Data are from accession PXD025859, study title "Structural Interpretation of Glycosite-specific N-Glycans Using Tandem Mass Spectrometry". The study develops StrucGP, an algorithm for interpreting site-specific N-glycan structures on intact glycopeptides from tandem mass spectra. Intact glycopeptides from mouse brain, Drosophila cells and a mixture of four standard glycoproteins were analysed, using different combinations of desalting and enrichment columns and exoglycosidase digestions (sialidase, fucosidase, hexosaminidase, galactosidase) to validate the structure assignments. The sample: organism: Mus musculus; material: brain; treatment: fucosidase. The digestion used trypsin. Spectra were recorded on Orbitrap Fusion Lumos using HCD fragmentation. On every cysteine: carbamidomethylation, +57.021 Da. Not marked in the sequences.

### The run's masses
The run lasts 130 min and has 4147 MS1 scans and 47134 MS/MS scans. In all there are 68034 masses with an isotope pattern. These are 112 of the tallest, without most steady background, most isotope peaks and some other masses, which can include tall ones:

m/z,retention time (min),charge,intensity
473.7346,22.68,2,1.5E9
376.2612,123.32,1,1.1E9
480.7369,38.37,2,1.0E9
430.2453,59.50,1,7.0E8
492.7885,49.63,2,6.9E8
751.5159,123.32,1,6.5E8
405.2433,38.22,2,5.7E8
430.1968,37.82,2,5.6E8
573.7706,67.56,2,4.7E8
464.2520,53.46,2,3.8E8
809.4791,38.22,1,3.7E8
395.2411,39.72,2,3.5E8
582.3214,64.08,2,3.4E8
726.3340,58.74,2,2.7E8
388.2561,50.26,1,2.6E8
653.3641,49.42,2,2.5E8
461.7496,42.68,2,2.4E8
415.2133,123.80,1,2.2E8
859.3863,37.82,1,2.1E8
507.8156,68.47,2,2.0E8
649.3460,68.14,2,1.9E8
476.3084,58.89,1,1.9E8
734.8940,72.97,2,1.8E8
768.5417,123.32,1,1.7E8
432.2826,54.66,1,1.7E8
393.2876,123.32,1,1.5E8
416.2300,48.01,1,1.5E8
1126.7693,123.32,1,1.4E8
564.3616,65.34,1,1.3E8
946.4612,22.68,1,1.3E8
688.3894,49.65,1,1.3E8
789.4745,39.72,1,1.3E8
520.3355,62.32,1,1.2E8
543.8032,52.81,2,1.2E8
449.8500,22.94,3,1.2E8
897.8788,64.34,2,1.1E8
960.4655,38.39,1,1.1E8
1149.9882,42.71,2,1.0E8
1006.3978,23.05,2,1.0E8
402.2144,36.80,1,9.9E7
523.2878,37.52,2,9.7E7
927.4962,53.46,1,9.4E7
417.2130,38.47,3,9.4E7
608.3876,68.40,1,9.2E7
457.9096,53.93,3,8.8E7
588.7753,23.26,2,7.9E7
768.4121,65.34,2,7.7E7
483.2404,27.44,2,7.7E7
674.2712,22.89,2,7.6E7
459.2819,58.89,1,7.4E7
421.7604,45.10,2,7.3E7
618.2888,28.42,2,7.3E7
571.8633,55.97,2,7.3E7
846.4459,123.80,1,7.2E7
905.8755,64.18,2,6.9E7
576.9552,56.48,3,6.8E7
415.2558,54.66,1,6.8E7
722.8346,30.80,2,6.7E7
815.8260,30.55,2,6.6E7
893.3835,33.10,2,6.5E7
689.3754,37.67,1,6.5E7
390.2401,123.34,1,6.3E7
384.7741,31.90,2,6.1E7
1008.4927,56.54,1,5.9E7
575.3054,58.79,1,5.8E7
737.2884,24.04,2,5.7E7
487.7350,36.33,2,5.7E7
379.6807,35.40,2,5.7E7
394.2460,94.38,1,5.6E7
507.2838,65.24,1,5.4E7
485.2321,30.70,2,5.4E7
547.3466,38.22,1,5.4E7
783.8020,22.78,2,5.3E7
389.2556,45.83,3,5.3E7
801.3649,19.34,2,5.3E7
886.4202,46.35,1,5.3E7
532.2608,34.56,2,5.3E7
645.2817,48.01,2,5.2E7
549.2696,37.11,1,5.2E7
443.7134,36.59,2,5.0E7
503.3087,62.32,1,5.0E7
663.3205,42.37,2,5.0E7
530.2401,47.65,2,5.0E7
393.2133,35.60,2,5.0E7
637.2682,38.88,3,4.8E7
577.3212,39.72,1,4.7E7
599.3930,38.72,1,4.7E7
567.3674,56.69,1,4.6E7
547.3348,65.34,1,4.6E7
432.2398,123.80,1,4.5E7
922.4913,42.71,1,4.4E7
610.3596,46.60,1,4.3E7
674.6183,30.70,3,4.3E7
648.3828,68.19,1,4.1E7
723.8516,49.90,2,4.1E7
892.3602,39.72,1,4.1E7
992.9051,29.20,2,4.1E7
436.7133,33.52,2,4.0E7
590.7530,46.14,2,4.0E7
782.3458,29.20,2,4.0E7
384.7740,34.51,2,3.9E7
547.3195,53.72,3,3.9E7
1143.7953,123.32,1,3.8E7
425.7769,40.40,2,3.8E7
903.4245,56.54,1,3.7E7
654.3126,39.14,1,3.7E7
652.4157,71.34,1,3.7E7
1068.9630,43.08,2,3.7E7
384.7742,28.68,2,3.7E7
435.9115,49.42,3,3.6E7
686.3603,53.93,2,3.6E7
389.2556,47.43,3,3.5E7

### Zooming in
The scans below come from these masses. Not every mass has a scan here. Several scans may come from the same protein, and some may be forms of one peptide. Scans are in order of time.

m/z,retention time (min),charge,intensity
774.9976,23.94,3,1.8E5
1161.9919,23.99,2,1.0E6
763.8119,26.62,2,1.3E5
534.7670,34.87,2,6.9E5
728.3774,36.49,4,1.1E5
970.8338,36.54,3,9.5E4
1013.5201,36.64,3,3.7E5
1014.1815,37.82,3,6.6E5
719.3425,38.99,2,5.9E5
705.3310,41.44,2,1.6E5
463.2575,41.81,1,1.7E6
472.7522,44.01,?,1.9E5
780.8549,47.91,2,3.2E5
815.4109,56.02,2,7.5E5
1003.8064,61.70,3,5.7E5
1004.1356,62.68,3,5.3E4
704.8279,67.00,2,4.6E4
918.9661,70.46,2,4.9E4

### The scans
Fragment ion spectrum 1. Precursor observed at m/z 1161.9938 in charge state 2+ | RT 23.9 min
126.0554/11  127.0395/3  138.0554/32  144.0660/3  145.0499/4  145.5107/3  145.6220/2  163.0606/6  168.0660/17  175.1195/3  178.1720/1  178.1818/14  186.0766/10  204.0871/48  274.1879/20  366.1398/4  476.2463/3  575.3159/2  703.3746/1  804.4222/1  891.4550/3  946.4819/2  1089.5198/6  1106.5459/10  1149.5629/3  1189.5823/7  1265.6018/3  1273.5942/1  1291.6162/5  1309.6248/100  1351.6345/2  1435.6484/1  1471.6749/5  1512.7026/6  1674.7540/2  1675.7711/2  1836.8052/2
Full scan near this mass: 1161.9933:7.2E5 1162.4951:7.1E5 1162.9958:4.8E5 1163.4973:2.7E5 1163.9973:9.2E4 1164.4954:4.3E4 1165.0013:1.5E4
Match: TN(HexNAc2Hex5)STQVSDVR
Probability correct: 90%
Other possibilities: none in contention
Source protein: Receptor-type tyrosine-protein phosphatase eta (Ptprj, Q64455)
Peak identities: 138.06: ox HexNAc fragment, 144.07: ox HexNAc fragment, 168.07: ox HexNAc-2H2O, 175.12: y1, 186.08: ox HexNAc-H2O, 204.09: ox HexNAc, 274.19: y2, 366.14: ox HexHexNAc, 476.25: y4, 575.32: y5, 703.37: y6, 804.42: y7, 891.46: y8, 1106.55: Y0, 1309.62: Y1, 1512.70: Y2, 1674.75: Y3, 1675.77: Y3+i, 1836.81: Y4

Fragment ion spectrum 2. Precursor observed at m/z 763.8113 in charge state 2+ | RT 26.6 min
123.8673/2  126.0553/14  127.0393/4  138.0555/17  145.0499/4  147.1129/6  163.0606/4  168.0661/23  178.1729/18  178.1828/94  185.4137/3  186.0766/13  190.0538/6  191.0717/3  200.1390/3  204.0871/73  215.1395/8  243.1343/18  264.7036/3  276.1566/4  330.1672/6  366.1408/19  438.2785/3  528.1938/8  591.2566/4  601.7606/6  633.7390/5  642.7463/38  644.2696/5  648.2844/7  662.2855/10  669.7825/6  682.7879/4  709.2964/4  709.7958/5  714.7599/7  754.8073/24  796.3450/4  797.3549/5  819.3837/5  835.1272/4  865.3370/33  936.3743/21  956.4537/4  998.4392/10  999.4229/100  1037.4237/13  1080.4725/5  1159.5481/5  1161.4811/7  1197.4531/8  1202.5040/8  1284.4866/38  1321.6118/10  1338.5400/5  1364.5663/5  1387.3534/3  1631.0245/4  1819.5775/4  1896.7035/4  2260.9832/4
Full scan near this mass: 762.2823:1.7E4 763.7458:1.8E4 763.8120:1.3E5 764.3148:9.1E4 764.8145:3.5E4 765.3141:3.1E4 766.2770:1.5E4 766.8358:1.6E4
Match: LESCTAGCGGEEEK
Probability correct: 99%
Other possibilities: none in contention
Source protein: Oxysterol-binding protein 2 (Osbp2, Q5QNQ6)
Peak identities: 147.11: y1, 215.14: a2, 243.13: b2, 276.16: y2, 330.17: b3, 633.74: y12-18(2+), 642.75: y12(2+), 644.27: b6-18, 648.28: y6, 662.29: b6, 754.81: precursor-18(2+), 865.34: y8, 936.37: y9, 1037.42: y10, 1197.45: y11, 1284.49: y12

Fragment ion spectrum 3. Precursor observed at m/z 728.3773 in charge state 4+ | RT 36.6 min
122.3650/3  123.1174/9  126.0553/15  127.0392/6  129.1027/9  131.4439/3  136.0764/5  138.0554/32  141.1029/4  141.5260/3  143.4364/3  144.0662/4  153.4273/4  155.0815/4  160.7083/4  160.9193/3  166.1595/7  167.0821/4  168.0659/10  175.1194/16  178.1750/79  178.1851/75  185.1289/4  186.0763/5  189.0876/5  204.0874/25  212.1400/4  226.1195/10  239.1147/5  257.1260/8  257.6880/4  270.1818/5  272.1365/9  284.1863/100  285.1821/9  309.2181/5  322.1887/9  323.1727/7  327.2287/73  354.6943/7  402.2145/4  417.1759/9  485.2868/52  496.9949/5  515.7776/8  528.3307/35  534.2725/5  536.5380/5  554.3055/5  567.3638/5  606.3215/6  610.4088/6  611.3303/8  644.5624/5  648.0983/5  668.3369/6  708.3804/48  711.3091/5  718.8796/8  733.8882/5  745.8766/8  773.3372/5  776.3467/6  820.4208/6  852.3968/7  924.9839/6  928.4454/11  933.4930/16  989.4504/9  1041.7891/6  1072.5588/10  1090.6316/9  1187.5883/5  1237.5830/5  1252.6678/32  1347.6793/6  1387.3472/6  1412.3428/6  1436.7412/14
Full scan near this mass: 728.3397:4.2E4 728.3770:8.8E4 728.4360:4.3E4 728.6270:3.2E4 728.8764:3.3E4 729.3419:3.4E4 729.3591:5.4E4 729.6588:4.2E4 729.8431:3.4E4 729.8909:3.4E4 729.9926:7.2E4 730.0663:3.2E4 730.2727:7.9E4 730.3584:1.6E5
Match: TSQQPAGPPAQQRPPPQGGPPQPGPGPQR
Probability correct: 90%
Other possibilities: none in contention
Source protein: Synapsin-1 (Syn1, O88935)
Peak identities: 175.12: y1, 189.09: b2, 354.69: y7(2+), 515.78: y10(2+), 554.31: y5, 611.33: y6, 708.38: y7, 933.49: y9, 1072.56: y21(2+), 1347.68: b13

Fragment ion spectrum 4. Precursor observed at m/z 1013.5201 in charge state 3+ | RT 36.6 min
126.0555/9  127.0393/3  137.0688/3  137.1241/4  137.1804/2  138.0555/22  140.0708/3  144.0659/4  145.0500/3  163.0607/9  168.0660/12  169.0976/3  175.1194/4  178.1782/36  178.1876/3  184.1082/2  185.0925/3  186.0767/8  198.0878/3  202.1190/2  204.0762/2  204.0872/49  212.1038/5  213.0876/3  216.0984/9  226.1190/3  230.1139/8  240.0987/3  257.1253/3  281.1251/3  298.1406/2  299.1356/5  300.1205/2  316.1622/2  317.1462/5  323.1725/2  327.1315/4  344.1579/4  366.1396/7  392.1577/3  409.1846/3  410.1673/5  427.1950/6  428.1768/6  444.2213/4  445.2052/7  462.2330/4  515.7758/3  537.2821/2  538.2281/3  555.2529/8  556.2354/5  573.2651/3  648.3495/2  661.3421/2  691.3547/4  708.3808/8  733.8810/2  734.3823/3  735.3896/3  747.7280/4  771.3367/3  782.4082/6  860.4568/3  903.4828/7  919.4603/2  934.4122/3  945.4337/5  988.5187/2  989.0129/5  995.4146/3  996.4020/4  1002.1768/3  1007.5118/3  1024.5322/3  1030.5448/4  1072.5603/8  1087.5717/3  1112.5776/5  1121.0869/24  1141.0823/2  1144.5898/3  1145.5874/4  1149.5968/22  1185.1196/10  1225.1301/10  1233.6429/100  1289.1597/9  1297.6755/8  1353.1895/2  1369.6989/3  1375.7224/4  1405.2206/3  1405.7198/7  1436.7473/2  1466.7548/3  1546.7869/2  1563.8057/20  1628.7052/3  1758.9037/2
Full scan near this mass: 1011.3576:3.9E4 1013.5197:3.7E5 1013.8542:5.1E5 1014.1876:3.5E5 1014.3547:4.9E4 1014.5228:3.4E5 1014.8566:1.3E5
Against scan 3, this peptide measures about 128.06 Da heavier. The peaks in common include scan 3's y1, y7, y10(2+) and y21(2+). Moved by the same mass: that scan's b2 to 317.15 (b3 here).
Match: QTSQQPAGPPAQQRPPPQGGPPQPGPGPQR
Probability correct: 99%
Other possibilities: none in contention
Source protein: Synapsin-1 (Syn1, O88935)
Peak identities: 169.10: internal PA, 175.12: y1, 198.09: internal SQ-18, 202.12: a2, 212.10: b2-18, 213.09: b2-17, 216.10: internal SQ, 226.12: internal QP, 230.11: b2, 257.13: internal QQ, 299.14: b3-18, 300.12: b3-17, 317.15: b3, 323.17: internal PPQ, 344.16: internal SQQ, 427.20: b4-18, 428.18: b4-17, 445.21: b4, 515.78: y10(2+), 537.28: y5-17, 555.25: b5-18, 556.24: b5-17, 573.27: b5, 691.35: y7-17, 708.38: y7, 733.88: y15(2+), 734.38: y15(2+)+i, 782.41: y16(2+), 860.46: y17(2+), 988.52: y19(2+), 1007.51: precursor-18(3+), 1030.54: y10, 1072.56: y21(2+), 1087.57: y11, 1112.58: y22-17(2+), 1121.09: y22(2+), 1141.08: y23-17(2+), 1144.59: y12, 1145.59: y12+i, 1149.60: y23(2+), 1185.12: y24(2+), 1225.13: y25-17(2+), 1233.64: y25(2+), 1289.16: y26-17(2+), 1297.68: y26(2+), 1353.19: y27-17(2+), 1369.70: y14, 1405.22: y28(2+), 1405.72: y28(2+)+i, 1466.75: y15, 1546.79: y16-17, 1563.81: y16

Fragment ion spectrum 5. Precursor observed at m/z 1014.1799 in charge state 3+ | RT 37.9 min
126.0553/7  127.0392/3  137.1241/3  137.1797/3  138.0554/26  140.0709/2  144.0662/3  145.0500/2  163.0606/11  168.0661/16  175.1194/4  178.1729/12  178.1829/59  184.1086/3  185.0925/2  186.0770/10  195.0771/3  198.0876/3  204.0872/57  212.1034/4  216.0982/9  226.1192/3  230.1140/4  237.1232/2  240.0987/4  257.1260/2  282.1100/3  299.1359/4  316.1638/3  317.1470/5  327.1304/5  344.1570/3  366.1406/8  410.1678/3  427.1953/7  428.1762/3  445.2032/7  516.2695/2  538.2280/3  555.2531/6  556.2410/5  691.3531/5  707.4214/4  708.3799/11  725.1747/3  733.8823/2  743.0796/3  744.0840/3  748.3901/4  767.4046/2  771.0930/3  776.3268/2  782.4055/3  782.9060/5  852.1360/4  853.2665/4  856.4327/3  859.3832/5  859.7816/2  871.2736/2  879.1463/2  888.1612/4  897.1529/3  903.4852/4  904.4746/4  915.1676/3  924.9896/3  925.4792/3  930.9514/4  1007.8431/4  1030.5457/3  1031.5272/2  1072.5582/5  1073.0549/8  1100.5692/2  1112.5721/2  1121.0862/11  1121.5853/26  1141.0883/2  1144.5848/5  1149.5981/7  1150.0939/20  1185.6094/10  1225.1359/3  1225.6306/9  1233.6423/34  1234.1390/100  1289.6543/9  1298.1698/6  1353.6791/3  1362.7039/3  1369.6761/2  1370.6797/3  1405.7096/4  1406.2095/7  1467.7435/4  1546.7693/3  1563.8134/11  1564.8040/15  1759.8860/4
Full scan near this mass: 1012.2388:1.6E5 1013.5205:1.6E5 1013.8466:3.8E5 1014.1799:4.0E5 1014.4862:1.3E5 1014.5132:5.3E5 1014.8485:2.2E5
Match: QTSQQPAGPPAQQRPPPQ(deam)GGPPQPGPGPQR isolated at M+1
Probability correct: 90%
Other possibilities: none in contention
Source protein: Synapsin-1 (Syn1, O88935)
Peak identities: 175.12: y1, 212.10: b2-18, 226.12: internal PAG, 230.11: b2, 299.14: b3-18, 317.15: b3, 344.16: internal SQQ, 427.20: b4-18, 428.18: b4-17, 445.20: b4, 555.25: b5-18, 556.24: b5-17, 691.35: y7-17, 708.38: y7, 782.91: y16(2+), 924.99: y18(2+), 1007.84: precursor-18(3+), 1030.55: y10, 1073.05: y21(2+), 1121.59: y22(2+), 1144.58: y12, 1150.09: y23(2+), 1185.61: y24(2+), 1225.63: y25-17(2+), 1234.14: y25(2+), 1289.65: y26-17(2+), 1298.17: y26(2+), 1370.68: y14, 1405.71: y28(2+), 1406.21: y28(2+)+i, 1467.74: y15, 1564.80: y16

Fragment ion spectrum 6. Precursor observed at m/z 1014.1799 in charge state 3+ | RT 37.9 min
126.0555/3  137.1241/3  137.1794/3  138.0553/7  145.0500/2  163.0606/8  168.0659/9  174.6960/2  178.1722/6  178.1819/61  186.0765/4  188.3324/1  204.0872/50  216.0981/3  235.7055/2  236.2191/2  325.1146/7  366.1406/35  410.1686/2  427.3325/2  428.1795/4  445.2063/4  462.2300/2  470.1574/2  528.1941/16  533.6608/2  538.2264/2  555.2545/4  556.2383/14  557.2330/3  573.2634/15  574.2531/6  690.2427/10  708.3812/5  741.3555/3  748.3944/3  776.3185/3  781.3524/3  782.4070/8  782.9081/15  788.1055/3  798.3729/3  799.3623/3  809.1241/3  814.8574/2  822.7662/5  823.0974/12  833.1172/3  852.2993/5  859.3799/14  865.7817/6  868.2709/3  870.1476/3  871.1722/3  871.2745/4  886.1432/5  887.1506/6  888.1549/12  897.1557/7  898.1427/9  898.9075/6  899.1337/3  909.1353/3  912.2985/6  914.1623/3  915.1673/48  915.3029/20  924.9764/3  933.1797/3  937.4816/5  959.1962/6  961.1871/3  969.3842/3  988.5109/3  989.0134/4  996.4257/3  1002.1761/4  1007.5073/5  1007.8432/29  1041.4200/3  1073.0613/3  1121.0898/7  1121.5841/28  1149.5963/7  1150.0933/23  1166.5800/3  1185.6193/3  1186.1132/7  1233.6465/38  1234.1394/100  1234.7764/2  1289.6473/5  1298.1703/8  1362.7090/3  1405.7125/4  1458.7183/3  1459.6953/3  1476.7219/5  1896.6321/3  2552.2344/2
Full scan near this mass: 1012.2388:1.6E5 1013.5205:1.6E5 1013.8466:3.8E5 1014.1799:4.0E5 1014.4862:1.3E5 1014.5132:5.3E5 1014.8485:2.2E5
Match: QTSQQPAGPPAQQRPPPQ(deam)GGPPQPGPGPQR isolated at M+1
Probability correct: 90%
Other possibilities: none in contention
Source protein: Synapsin-1 (Syn1, O88935)
Peak identities: 428.18: b4-17, 445.21: b4, 555.25: b5-18, 556.24: b5-17, 573.26: b5, 708.38: y7, 741.36: b7, 781.35: b8-17, 782.91: y16(2+), 798.37: b8, 924.98: y18(2+), 937.48: y28(3+), 989.01: y19(2+), 1007.84: precursor-18(3+), 1073.06: y21(2+), 1121.58: y22(2+), 1150.09: y23(2+), 1166.58: b23(2+), 1185.62: y24(2+), 1186.11: y24(2+)+i, 1234.14: y25(2+), 1289.65: y26-17(2+), 1298.17: y26(2+), 1405.71: y28(2+), 1458.72: b14-17

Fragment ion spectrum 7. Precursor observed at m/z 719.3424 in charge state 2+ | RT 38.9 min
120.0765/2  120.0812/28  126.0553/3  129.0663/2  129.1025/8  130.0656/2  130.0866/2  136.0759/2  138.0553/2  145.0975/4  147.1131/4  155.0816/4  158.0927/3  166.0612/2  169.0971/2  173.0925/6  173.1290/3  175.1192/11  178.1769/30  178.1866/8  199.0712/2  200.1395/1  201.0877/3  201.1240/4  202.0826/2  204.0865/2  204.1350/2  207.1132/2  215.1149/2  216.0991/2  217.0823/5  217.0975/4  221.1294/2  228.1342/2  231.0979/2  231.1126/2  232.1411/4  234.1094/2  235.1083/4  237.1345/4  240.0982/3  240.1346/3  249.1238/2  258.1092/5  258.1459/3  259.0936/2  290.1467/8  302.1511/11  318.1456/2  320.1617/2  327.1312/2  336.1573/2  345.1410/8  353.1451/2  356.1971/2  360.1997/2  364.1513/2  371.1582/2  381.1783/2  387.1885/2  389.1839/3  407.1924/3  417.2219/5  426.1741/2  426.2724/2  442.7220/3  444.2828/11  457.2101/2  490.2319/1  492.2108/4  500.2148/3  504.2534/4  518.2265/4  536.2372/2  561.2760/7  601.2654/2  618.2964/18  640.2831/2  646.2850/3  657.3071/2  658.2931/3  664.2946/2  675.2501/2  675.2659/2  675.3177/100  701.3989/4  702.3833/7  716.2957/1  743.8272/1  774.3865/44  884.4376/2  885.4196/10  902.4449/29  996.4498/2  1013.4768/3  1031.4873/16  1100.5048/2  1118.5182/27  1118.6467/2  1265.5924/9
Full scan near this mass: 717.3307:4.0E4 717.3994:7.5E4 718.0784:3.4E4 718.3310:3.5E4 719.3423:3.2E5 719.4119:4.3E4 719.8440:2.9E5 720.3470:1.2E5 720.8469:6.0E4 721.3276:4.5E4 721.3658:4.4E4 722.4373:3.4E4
Match: ATFSEQVGGGSGGAGR
Probability correct: 99%
Other possibilities: none in contention
Source protein: Synapsin-1 (Syn1, O88935)
Peak identities: 120.08: imm(F), 129.07: internal GA, 145.10: a2, 155.08: b2-18, 158.09: y1-17, 173.09: b2, 175.12: y1, 199.07: internal SE-18, 200.14: internal QV-28, 202.08: internal GGS, 207.11: internal FS-28, 215.11: y2-17, 217.08: internal SE, 217.10: internal FS-18, 221.13: internal TF-28, 228.13: internal QV, 231.11: internal TF-18, 232.14: y2, 235.11: internal FS, 240.10: internal EQ-18, 249.12: internal TF, 258.11: internal EQ, 302.15: b3-18, 318.15: internal TFS-18, 320.16: b3, 327.13: internal SEQ-18, 336.16: internal TFS, 345.14: internal SEQ, 360.20: y4, 364.15: internal FSE, 389.18: b4-18, 407.19: b4, 417.22: y5, 442.72: y11-18(2+), 492.21: internal FSEQ, 504.25: y6, 518.23: b5-18, 536.24: b5, 561.28: y7, 601.27: y8-17, 618.30: y8, 646.29: b6-18, 657.31: y9-18, 658.29: y9-17, 664.29: b6, 675.32: y9, 774.39: y10, 884.44: y11-18, 885.42: y11-17, 902.44: y11, 1013.48: y12-18, 1031.49: y12, 1100.50: y13-18, 1118.52: y13, 1265.59: y14

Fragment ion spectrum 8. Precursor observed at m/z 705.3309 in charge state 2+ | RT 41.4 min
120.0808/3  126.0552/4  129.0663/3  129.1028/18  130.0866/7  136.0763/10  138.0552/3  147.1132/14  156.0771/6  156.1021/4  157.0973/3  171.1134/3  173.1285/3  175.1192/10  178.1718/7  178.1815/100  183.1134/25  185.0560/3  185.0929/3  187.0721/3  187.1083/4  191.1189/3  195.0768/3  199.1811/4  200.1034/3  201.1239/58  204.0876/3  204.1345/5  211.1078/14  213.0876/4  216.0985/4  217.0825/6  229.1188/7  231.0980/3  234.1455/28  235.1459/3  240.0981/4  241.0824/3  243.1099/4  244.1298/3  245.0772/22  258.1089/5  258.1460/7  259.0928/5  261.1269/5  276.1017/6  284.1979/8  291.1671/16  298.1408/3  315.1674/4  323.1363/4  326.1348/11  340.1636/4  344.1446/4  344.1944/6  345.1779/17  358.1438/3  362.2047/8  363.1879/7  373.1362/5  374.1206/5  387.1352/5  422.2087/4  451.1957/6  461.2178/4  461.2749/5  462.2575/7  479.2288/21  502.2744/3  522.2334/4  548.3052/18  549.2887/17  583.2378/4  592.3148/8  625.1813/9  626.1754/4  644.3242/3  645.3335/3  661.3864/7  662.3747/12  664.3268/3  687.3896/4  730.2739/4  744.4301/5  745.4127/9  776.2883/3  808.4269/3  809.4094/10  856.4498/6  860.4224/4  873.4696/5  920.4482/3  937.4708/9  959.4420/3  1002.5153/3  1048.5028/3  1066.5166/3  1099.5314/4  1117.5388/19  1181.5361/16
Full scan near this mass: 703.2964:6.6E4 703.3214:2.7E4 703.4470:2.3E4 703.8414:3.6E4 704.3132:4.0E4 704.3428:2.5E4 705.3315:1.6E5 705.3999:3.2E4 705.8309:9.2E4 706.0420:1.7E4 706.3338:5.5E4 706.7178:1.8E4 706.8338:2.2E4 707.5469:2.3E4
Match: EVDEQM(ox)LSVQ(deam)SK
Probability correct: 70%
Other possibilities: none in contention
Source protein: Tubulin beta-4A chain (Tubb4a, Q9D6F9), if the peptide is right
Peak identities: 129.10: y1-18, 130.09: y1-17, 147.11: y1, 201.12: a2, 211.11: b2-18, 229.12: b2, 234.15: y2, 326.13: b3-18, 344.14: b3, 345.18: y3-18, 363.19: y3, 373.14: internal DEQ, 462.26: y4, 549.29: y5, 583.24: b5-18, 662.37: y6, 730.27: b6-18, 745.41: y7-64, 809.41: y7, 873.47: y8-64, 920.45: y8-17, 937.47: y8, 1002.52: y9-64, 1048.50: y9-18, 1066.52: y9, 1117.54: y10-64, 1181.54: y10

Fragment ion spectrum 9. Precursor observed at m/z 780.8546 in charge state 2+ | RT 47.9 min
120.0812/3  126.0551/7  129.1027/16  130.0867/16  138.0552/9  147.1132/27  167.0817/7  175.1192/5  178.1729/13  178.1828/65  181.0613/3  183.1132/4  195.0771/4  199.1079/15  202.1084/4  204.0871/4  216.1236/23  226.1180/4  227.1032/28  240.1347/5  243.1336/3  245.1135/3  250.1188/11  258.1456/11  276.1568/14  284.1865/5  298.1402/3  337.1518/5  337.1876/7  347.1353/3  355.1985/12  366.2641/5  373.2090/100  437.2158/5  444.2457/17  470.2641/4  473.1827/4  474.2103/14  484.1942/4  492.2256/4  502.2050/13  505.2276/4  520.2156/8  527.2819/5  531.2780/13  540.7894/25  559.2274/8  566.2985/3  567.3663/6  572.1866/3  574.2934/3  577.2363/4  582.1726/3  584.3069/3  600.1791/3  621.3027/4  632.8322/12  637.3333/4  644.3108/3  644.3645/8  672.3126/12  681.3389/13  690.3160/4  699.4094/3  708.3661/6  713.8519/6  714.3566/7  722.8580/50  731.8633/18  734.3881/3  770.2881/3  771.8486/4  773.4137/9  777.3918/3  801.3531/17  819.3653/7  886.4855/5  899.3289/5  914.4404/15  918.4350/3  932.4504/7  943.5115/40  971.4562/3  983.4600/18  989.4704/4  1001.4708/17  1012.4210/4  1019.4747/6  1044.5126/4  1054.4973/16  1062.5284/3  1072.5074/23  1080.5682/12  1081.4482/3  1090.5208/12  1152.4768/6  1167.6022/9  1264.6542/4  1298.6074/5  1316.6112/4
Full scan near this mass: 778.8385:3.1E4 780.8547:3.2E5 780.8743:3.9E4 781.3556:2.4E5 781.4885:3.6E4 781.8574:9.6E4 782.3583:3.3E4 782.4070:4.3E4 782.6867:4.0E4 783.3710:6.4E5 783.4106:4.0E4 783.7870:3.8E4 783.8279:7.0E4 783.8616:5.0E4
Match: ES(ph)PSHGLELSAPEK
Probability correct: 99%
Other possibilities: none in contention
Source protein: Long-chain-fatty-acid--CoA ligase ACSBG1 (Acsbg1, Q99PU5)
Peak identities: 129.10: y1-18, 130.09: y1-17, 147.11: y1, 199.11: internal PE-28, 227.10: internal PE, 243.13: internal LE, 258.15: y2-18, 276.16: y2, 298.14: internal APE, 355.20: y3-18, 373.21: y3, 437.22: internal HGLE, 444.25: y4, 520.22: b5-98, 531.28: y5, 540.79: y10(2+), 559.23: b10(2+), 577.24: b6-98, 584.31: y11(2+), 600.18: b5-18, 621.30: internal PSHGLE, 632.83: y12(2+), 644.36: y6, 690.32: b7-98, 731.86: precursor-98(2+), 770.29: b7-18, 771.85: precursor-18(2+), 819.37: b8-98, 886.49: y8, 899.33: b8-18, 932.45: b9-98, 943.51: y9, 1012.42: b9-18, 1019.47: b10-98, 1080.57: y10, 1090.52: b11-98, 1167.60: y11, 1264.65: y12, 1316.61: b13-98

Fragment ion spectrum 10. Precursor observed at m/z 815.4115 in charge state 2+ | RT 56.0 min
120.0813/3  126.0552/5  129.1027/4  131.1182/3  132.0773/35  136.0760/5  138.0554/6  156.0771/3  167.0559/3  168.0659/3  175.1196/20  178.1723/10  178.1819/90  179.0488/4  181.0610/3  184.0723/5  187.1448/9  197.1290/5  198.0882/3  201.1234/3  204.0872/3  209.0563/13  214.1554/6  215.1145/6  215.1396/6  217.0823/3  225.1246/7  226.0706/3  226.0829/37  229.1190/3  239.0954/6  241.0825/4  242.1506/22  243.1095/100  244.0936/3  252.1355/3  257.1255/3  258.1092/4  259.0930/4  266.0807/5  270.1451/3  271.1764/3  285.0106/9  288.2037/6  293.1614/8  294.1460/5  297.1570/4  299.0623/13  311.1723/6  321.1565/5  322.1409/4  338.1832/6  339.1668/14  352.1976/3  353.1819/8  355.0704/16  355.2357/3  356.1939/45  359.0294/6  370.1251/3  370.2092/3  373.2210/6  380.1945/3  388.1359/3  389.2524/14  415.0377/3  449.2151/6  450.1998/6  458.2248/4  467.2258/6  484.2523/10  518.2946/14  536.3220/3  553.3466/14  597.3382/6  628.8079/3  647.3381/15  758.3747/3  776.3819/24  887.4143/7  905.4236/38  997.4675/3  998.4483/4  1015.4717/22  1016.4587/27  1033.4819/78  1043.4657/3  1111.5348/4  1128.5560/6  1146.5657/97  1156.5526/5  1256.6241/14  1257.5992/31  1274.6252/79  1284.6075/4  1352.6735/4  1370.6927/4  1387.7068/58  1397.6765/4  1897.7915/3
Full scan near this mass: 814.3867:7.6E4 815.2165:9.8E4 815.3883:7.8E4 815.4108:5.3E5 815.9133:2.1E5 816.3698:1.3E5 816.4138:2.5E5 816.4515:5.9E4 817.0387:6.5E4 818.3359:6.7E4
Match: NQLQIQEEEETLR
Probability correct: 99%
Other possibilities: none in contention
Source protein: Fasciculation and elongation protein zeta-1 (Fez1, Q8K0X8)
Peak identities: 175.12: y1, 187.14: internal TL-28, 197.13: internal TL-18, 214.16: internal QL-28, 215.11: a2, 215.14: internal TL, 226.08: b2-17, 241.08: internal EE-18, 242.15: internal QL, 243.11: b2, 258.11: internal QE, 259.09: internal EE, 271.18: y2-17, 288.20: y2, 338.18: b3-18, 339.17: b3-17, 355.24: internal LQI, 356.19: b3, 370.13: internal EEE-18, 370.21: internal QLQ, 388.14: internal EEE, 389.25: y3, 467.23: b4-17, 484.25: b4, 518.29: y4, 597.34: b5, 628.81: y10-18(2+), 647.34: y5, 776.38: y6, 887.41: y7-18, 905.42: y7, 1015.47: y8-18, 1016.46: y8-17, 1033.48: y8, 1128.56: y9-18, 1146.57: y9, 1256.62: y10-18, 1257.60: y10-17, 1274.63: y10, 1370.69: y11-17, 1387.71: y11

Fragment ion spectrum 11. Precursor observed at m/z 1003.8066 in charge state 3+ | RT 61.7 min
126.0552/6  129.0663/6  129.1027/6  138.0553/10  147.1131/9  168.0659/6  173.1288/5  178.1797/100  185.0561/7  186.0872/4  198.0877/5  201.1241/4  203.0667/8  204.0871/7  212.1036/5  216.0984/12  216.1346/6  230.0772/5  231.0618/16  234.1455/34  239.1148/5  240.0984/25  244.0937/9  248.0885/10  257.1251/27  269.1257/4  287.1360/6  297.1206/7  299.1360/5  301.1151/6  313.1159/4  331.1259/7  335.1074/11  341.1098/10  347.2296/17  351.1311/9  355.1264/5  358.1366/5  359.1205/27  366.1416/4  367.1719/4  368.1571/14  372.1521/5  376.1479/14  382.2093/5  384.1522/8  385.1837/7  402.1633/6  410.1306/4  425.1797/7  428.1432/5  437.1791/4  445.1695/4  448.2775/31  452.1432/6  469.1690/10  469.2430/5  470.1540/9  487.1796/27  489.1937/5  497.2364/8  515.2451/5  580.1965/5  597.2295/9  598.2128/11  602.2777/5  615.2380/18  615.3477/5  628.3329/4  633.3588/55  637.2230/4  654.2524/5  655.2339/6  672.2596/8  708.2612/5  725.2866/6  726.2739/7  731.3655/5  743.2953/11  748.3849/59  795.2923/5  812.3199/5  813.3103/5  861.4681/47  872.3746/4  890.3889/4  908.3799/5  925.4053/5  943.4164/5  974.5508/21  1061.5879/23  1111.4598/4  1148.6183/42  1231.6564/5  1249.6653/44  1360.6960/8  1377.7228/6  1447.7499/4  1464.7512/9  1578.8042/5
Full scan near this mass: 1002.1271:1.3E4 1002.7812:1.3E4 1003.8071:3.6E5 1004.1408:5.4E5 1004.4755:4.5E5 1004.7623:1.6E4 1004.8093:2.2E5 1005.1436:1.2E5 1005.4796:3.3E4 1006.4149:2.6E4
Match: DDQQQGASLGTSQDNSQTSSLIDGQTLSK
Probability correct: 99%
Other possibilities: none in contention
Source protein: Long-chain-fatty-acid--CoA ligase ACSBG1 (Acsbg1, Q99PU5)
Peak identities: 129.07: internal GA, 129.10: y1-18, 147.11: y1, 173.13: internal SL-28, 186.09: internal QG, 198.09: internal SQ-18, 201.12: internal SL, 203.07: a2, 216.10: internal SQ, 216.13: y2-18, 230.08: internal DN, 231.06: b2, 234.15: y2, 244.09: internal DQ, 257.13: internal QQ, 269.13: internal GQT-18, 287.14: internal GQT, 301.12: internal DGQ, 331.13: a3, 341.11: b3-18, 347.23: y3, 358.14: internal QDN, 359.12: b3, 372.15: internal DQQ, 385.18: internal QQQ, 402.16: internal DGQT, 445.17: internal SQDN, 448.28: y4, 469.17: b4-18, 470.15: b4-17, 487.18: b4, 597.23: b5-18, 598.21: b5-17, 615.24: b5, 615.35: y6-18, 633.36: y6, 654.25: b6-18, 655.23: b6-17, 672.26: b6, 725.29: b7-18, 726.27: b7-17, 731.37: y7-17, 743.30: b7, 748.38: y7, 812.32: b8-18, 813.31: b8-17, 861.47: y8, 925.41: b9-18, 943.42: b9, 974.55: y9, 1061.59: y10, 1148.62: y11, 1231.66: y12-18, 1249.67: y12, 1360.70: y13-17, 1377.72: y13, 1464.75: y14, 1578.80: y15

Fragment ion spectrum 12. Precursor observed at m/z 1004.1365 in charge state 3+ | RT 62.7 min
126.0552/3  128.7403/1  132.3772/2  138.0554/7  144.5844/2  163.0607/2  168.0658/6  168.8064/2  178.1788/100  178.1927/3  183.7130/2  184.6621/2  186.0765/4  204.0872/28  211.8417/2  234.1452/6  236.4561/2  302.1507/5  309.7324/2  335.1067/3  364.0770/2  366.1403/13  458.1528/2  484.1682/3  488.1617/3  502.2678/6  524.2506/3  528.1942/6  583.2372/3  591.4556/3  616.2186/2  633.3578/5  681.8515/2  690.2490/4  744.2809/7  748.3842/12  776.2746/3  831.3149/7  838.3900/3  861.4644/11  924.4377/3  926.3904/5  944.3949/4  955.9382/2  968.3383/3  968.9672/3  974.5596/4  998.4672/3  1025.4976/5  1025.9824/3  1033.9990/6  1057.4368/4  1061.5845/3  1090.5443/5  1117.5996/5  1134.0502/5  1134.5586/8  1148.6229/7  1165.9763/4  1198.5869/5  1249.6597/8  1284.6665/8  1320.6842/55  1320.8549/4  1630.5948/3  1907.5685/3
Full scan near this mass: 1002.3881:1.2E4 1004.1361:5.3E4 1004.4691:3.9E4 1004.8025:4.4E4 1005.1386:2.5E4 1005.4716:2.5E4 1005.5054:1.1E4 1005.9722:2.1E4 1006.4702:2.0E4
Match: DDQQ(deam)QGASLGTSQDNSQTSSLIDGQTLSK
Probability correct: 45%
Other possibilities: DDQ(deam)QQGASLGTSQDNSQTSSLIDGQTLSK (confidence 40%)
Source protein: Long-chain-fatty-acid--CoA ligase ACSBG1 (Acsbg1, Q99PU5)
Peak identities under the best match: 234.15: y2, 488.16: b4, 616.22: b5, 633.36: y6, 744.28: b7, 748.38: y7, 831.31: b8, 861.46: y8, 926.39: b9-18, 944.39: b9, 974.56: y9, 998.47: precursor-17(3+), 1025.50: y20-17(2+), 1034.00: y20(2+), 1061.58: y10, 1090.54: y21(2+), 1134.05: y22(2+), 1134.56: y22(2+)+i, 1148.62: y11, 1249.66: y12

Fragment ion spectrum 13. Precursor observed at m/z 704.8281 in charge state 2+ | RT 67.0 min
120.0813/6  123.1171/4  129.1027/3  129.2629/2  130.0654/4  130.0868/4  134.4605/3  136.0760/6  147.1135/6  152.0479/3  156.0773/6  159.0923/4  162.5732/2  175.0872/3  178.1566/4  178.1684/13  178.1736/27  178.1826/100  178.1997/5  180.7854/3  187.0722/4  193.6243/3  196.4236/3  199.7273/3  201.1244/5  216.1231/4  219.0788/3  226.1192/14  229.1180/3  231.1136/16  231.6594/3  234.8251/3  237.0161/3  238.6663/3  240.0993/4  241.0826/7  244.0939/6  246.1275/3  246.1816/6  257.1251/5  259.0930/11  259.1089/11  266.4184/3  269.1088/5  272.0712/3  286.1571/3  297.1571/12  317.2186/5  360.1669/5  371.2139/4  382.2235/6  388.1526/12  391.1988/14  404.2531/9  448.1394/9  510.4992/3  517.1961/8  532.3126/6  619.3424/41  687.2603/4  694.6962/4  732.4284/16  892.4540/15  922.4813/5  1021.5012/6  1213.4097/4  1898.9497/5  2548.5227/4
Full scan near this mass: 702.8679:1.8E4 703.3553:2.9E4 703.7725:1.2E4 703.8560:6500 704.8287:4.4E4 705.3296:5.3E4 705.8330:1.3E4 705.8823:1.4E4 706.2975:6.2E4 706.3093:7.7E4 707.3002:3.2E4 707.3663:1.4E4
Match: (pyro)-QFEECISQSAVK
Probability correct: 99%
Other possibilities: none in contention
Source protein: Mitofusin-2 (Mfn2, Q80U63)
Peak identities: 120.08: imm(F), 129.10: y1-18, 130.09: y1-17, 147.11: y1, 231.11: a2, 246.18: y2, 259.11: b2, 317.22: y3, 388.15: b3, 404.25: y4, 517.20: b4, 532.31: y5, 619.34: y6, 732.43: y7, 892.45: y8, 1021.50: y9

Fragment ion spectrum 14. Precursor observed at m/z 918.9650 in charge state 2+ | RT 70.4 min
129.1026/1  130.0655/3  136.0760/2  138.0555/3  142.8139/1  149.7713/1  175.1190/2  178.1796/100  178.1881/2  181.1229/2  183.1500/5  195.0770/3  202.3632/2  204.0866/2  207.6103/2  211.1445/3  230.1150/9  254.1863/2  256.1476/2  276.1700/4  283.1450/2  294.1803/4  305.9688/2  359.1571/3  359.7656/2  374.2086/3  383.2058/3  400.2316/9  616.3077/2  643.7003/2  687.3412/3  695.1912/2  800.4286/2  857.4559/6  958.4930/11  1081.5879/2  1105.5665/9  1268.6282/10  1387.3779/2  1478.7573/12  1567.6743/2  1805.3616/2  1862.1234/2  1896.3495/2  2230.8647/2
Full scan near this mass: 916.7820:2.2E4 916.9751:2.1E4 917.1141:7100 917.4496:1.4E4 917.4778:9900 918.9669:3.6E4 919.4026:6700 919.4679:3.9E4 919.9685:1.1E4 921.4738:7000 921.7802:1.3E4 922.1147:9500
Match: TQEPIYFTGLASEPGAR
Probability correct: 99%
Other possibilities: none in contention
Source protein: Sortilin (Sort1, Q6PHU5)
Peak identities: 136.08: imm(Y), 175.12: y1, 230.12: b2, 359.16: b3, 374.21: internal PIY, 383.21: y4-17, 400.23: y4, 616.31: y6, 687.34: y7, 800.43: y8, 857.46: y9, 958.49: y10, 1105.57: y11, 1268.63: y12, 1478.76: y14

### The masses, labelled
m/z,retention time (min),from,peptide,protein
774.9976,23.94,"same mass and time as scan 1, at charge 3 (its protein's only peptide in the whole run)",TN(HexNAc2Hex5)STQVSDVR,Ptprj (rests on one peptide)
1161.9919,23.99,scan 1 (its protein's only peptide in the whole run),TN(HexNAc2Hex5)STQVSDVR,Ptprj (rests on one peptide)
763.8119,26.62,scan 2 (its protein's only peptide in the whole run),LESCTAGCGGEEEK,Osbp2 (rests on one peptide)
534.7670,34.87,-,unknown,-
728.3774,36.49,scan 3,TSQQPAGPPAQQRPPPQGGPPQPGPGPQR,Syn1
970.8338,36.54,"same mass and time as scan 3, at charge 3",TSQQPAGPPAQQRPPPQGGPPQPGPGPQR,Syn1
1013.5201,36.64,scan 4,QTSQQPAGPPAQQRPPPQGGPPQPGPGPQR,Syn1
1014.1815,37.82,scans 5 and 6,QTSQQPAGPPAQQRPPPQ(deam)GGPPQPGPGPQR isolated at M+1,Syn1
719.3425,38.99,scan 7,ATFSEQVGGGSGGAGR,Syn1
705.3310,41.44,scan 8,EVDEQM(ox)LSVQ(deam)SK (uncertain),"Tubb4a, if the peptide is right"
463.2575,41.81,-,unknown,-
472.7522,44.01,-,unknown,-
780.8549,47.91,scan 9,ES(ph)PSHGLELSAPEK,Acsbg1
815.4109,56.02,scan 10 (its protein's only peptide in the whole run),NQLQIQEEEETLR,Fez1 (rests on one peptide)
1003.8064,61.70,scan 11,DDQQQGASLGTSQDNSQTSSLIDGQTLSK,Acsbg1
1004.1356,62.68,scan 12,DDQQ(deam)QGASLGTSQDNSQTSSLIDGQTLSK (site uncertain),Acsbg1
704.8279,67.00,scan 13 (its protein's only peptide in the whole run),(pyro)-QFEECISQSAVK,Mfn2 (rests on one peptide)
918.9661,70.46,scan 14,TQEPIYFTGLASEPGAR,Sort1

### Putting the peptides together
- Scans 3, 4, 5, 6 and 7: 3 peptides of Synapsin-1 (Syn1, O88935). These scans cover residues 93-108 and 447-476 of its 706 residues.
- Scans 9, 11 and 12: 2 peptides of Long-chain-fatty-acid--CoA ligase ACSBG1 (Acsbg1, Q99PU5). These scans cover residues 23-65 of its 721 residues.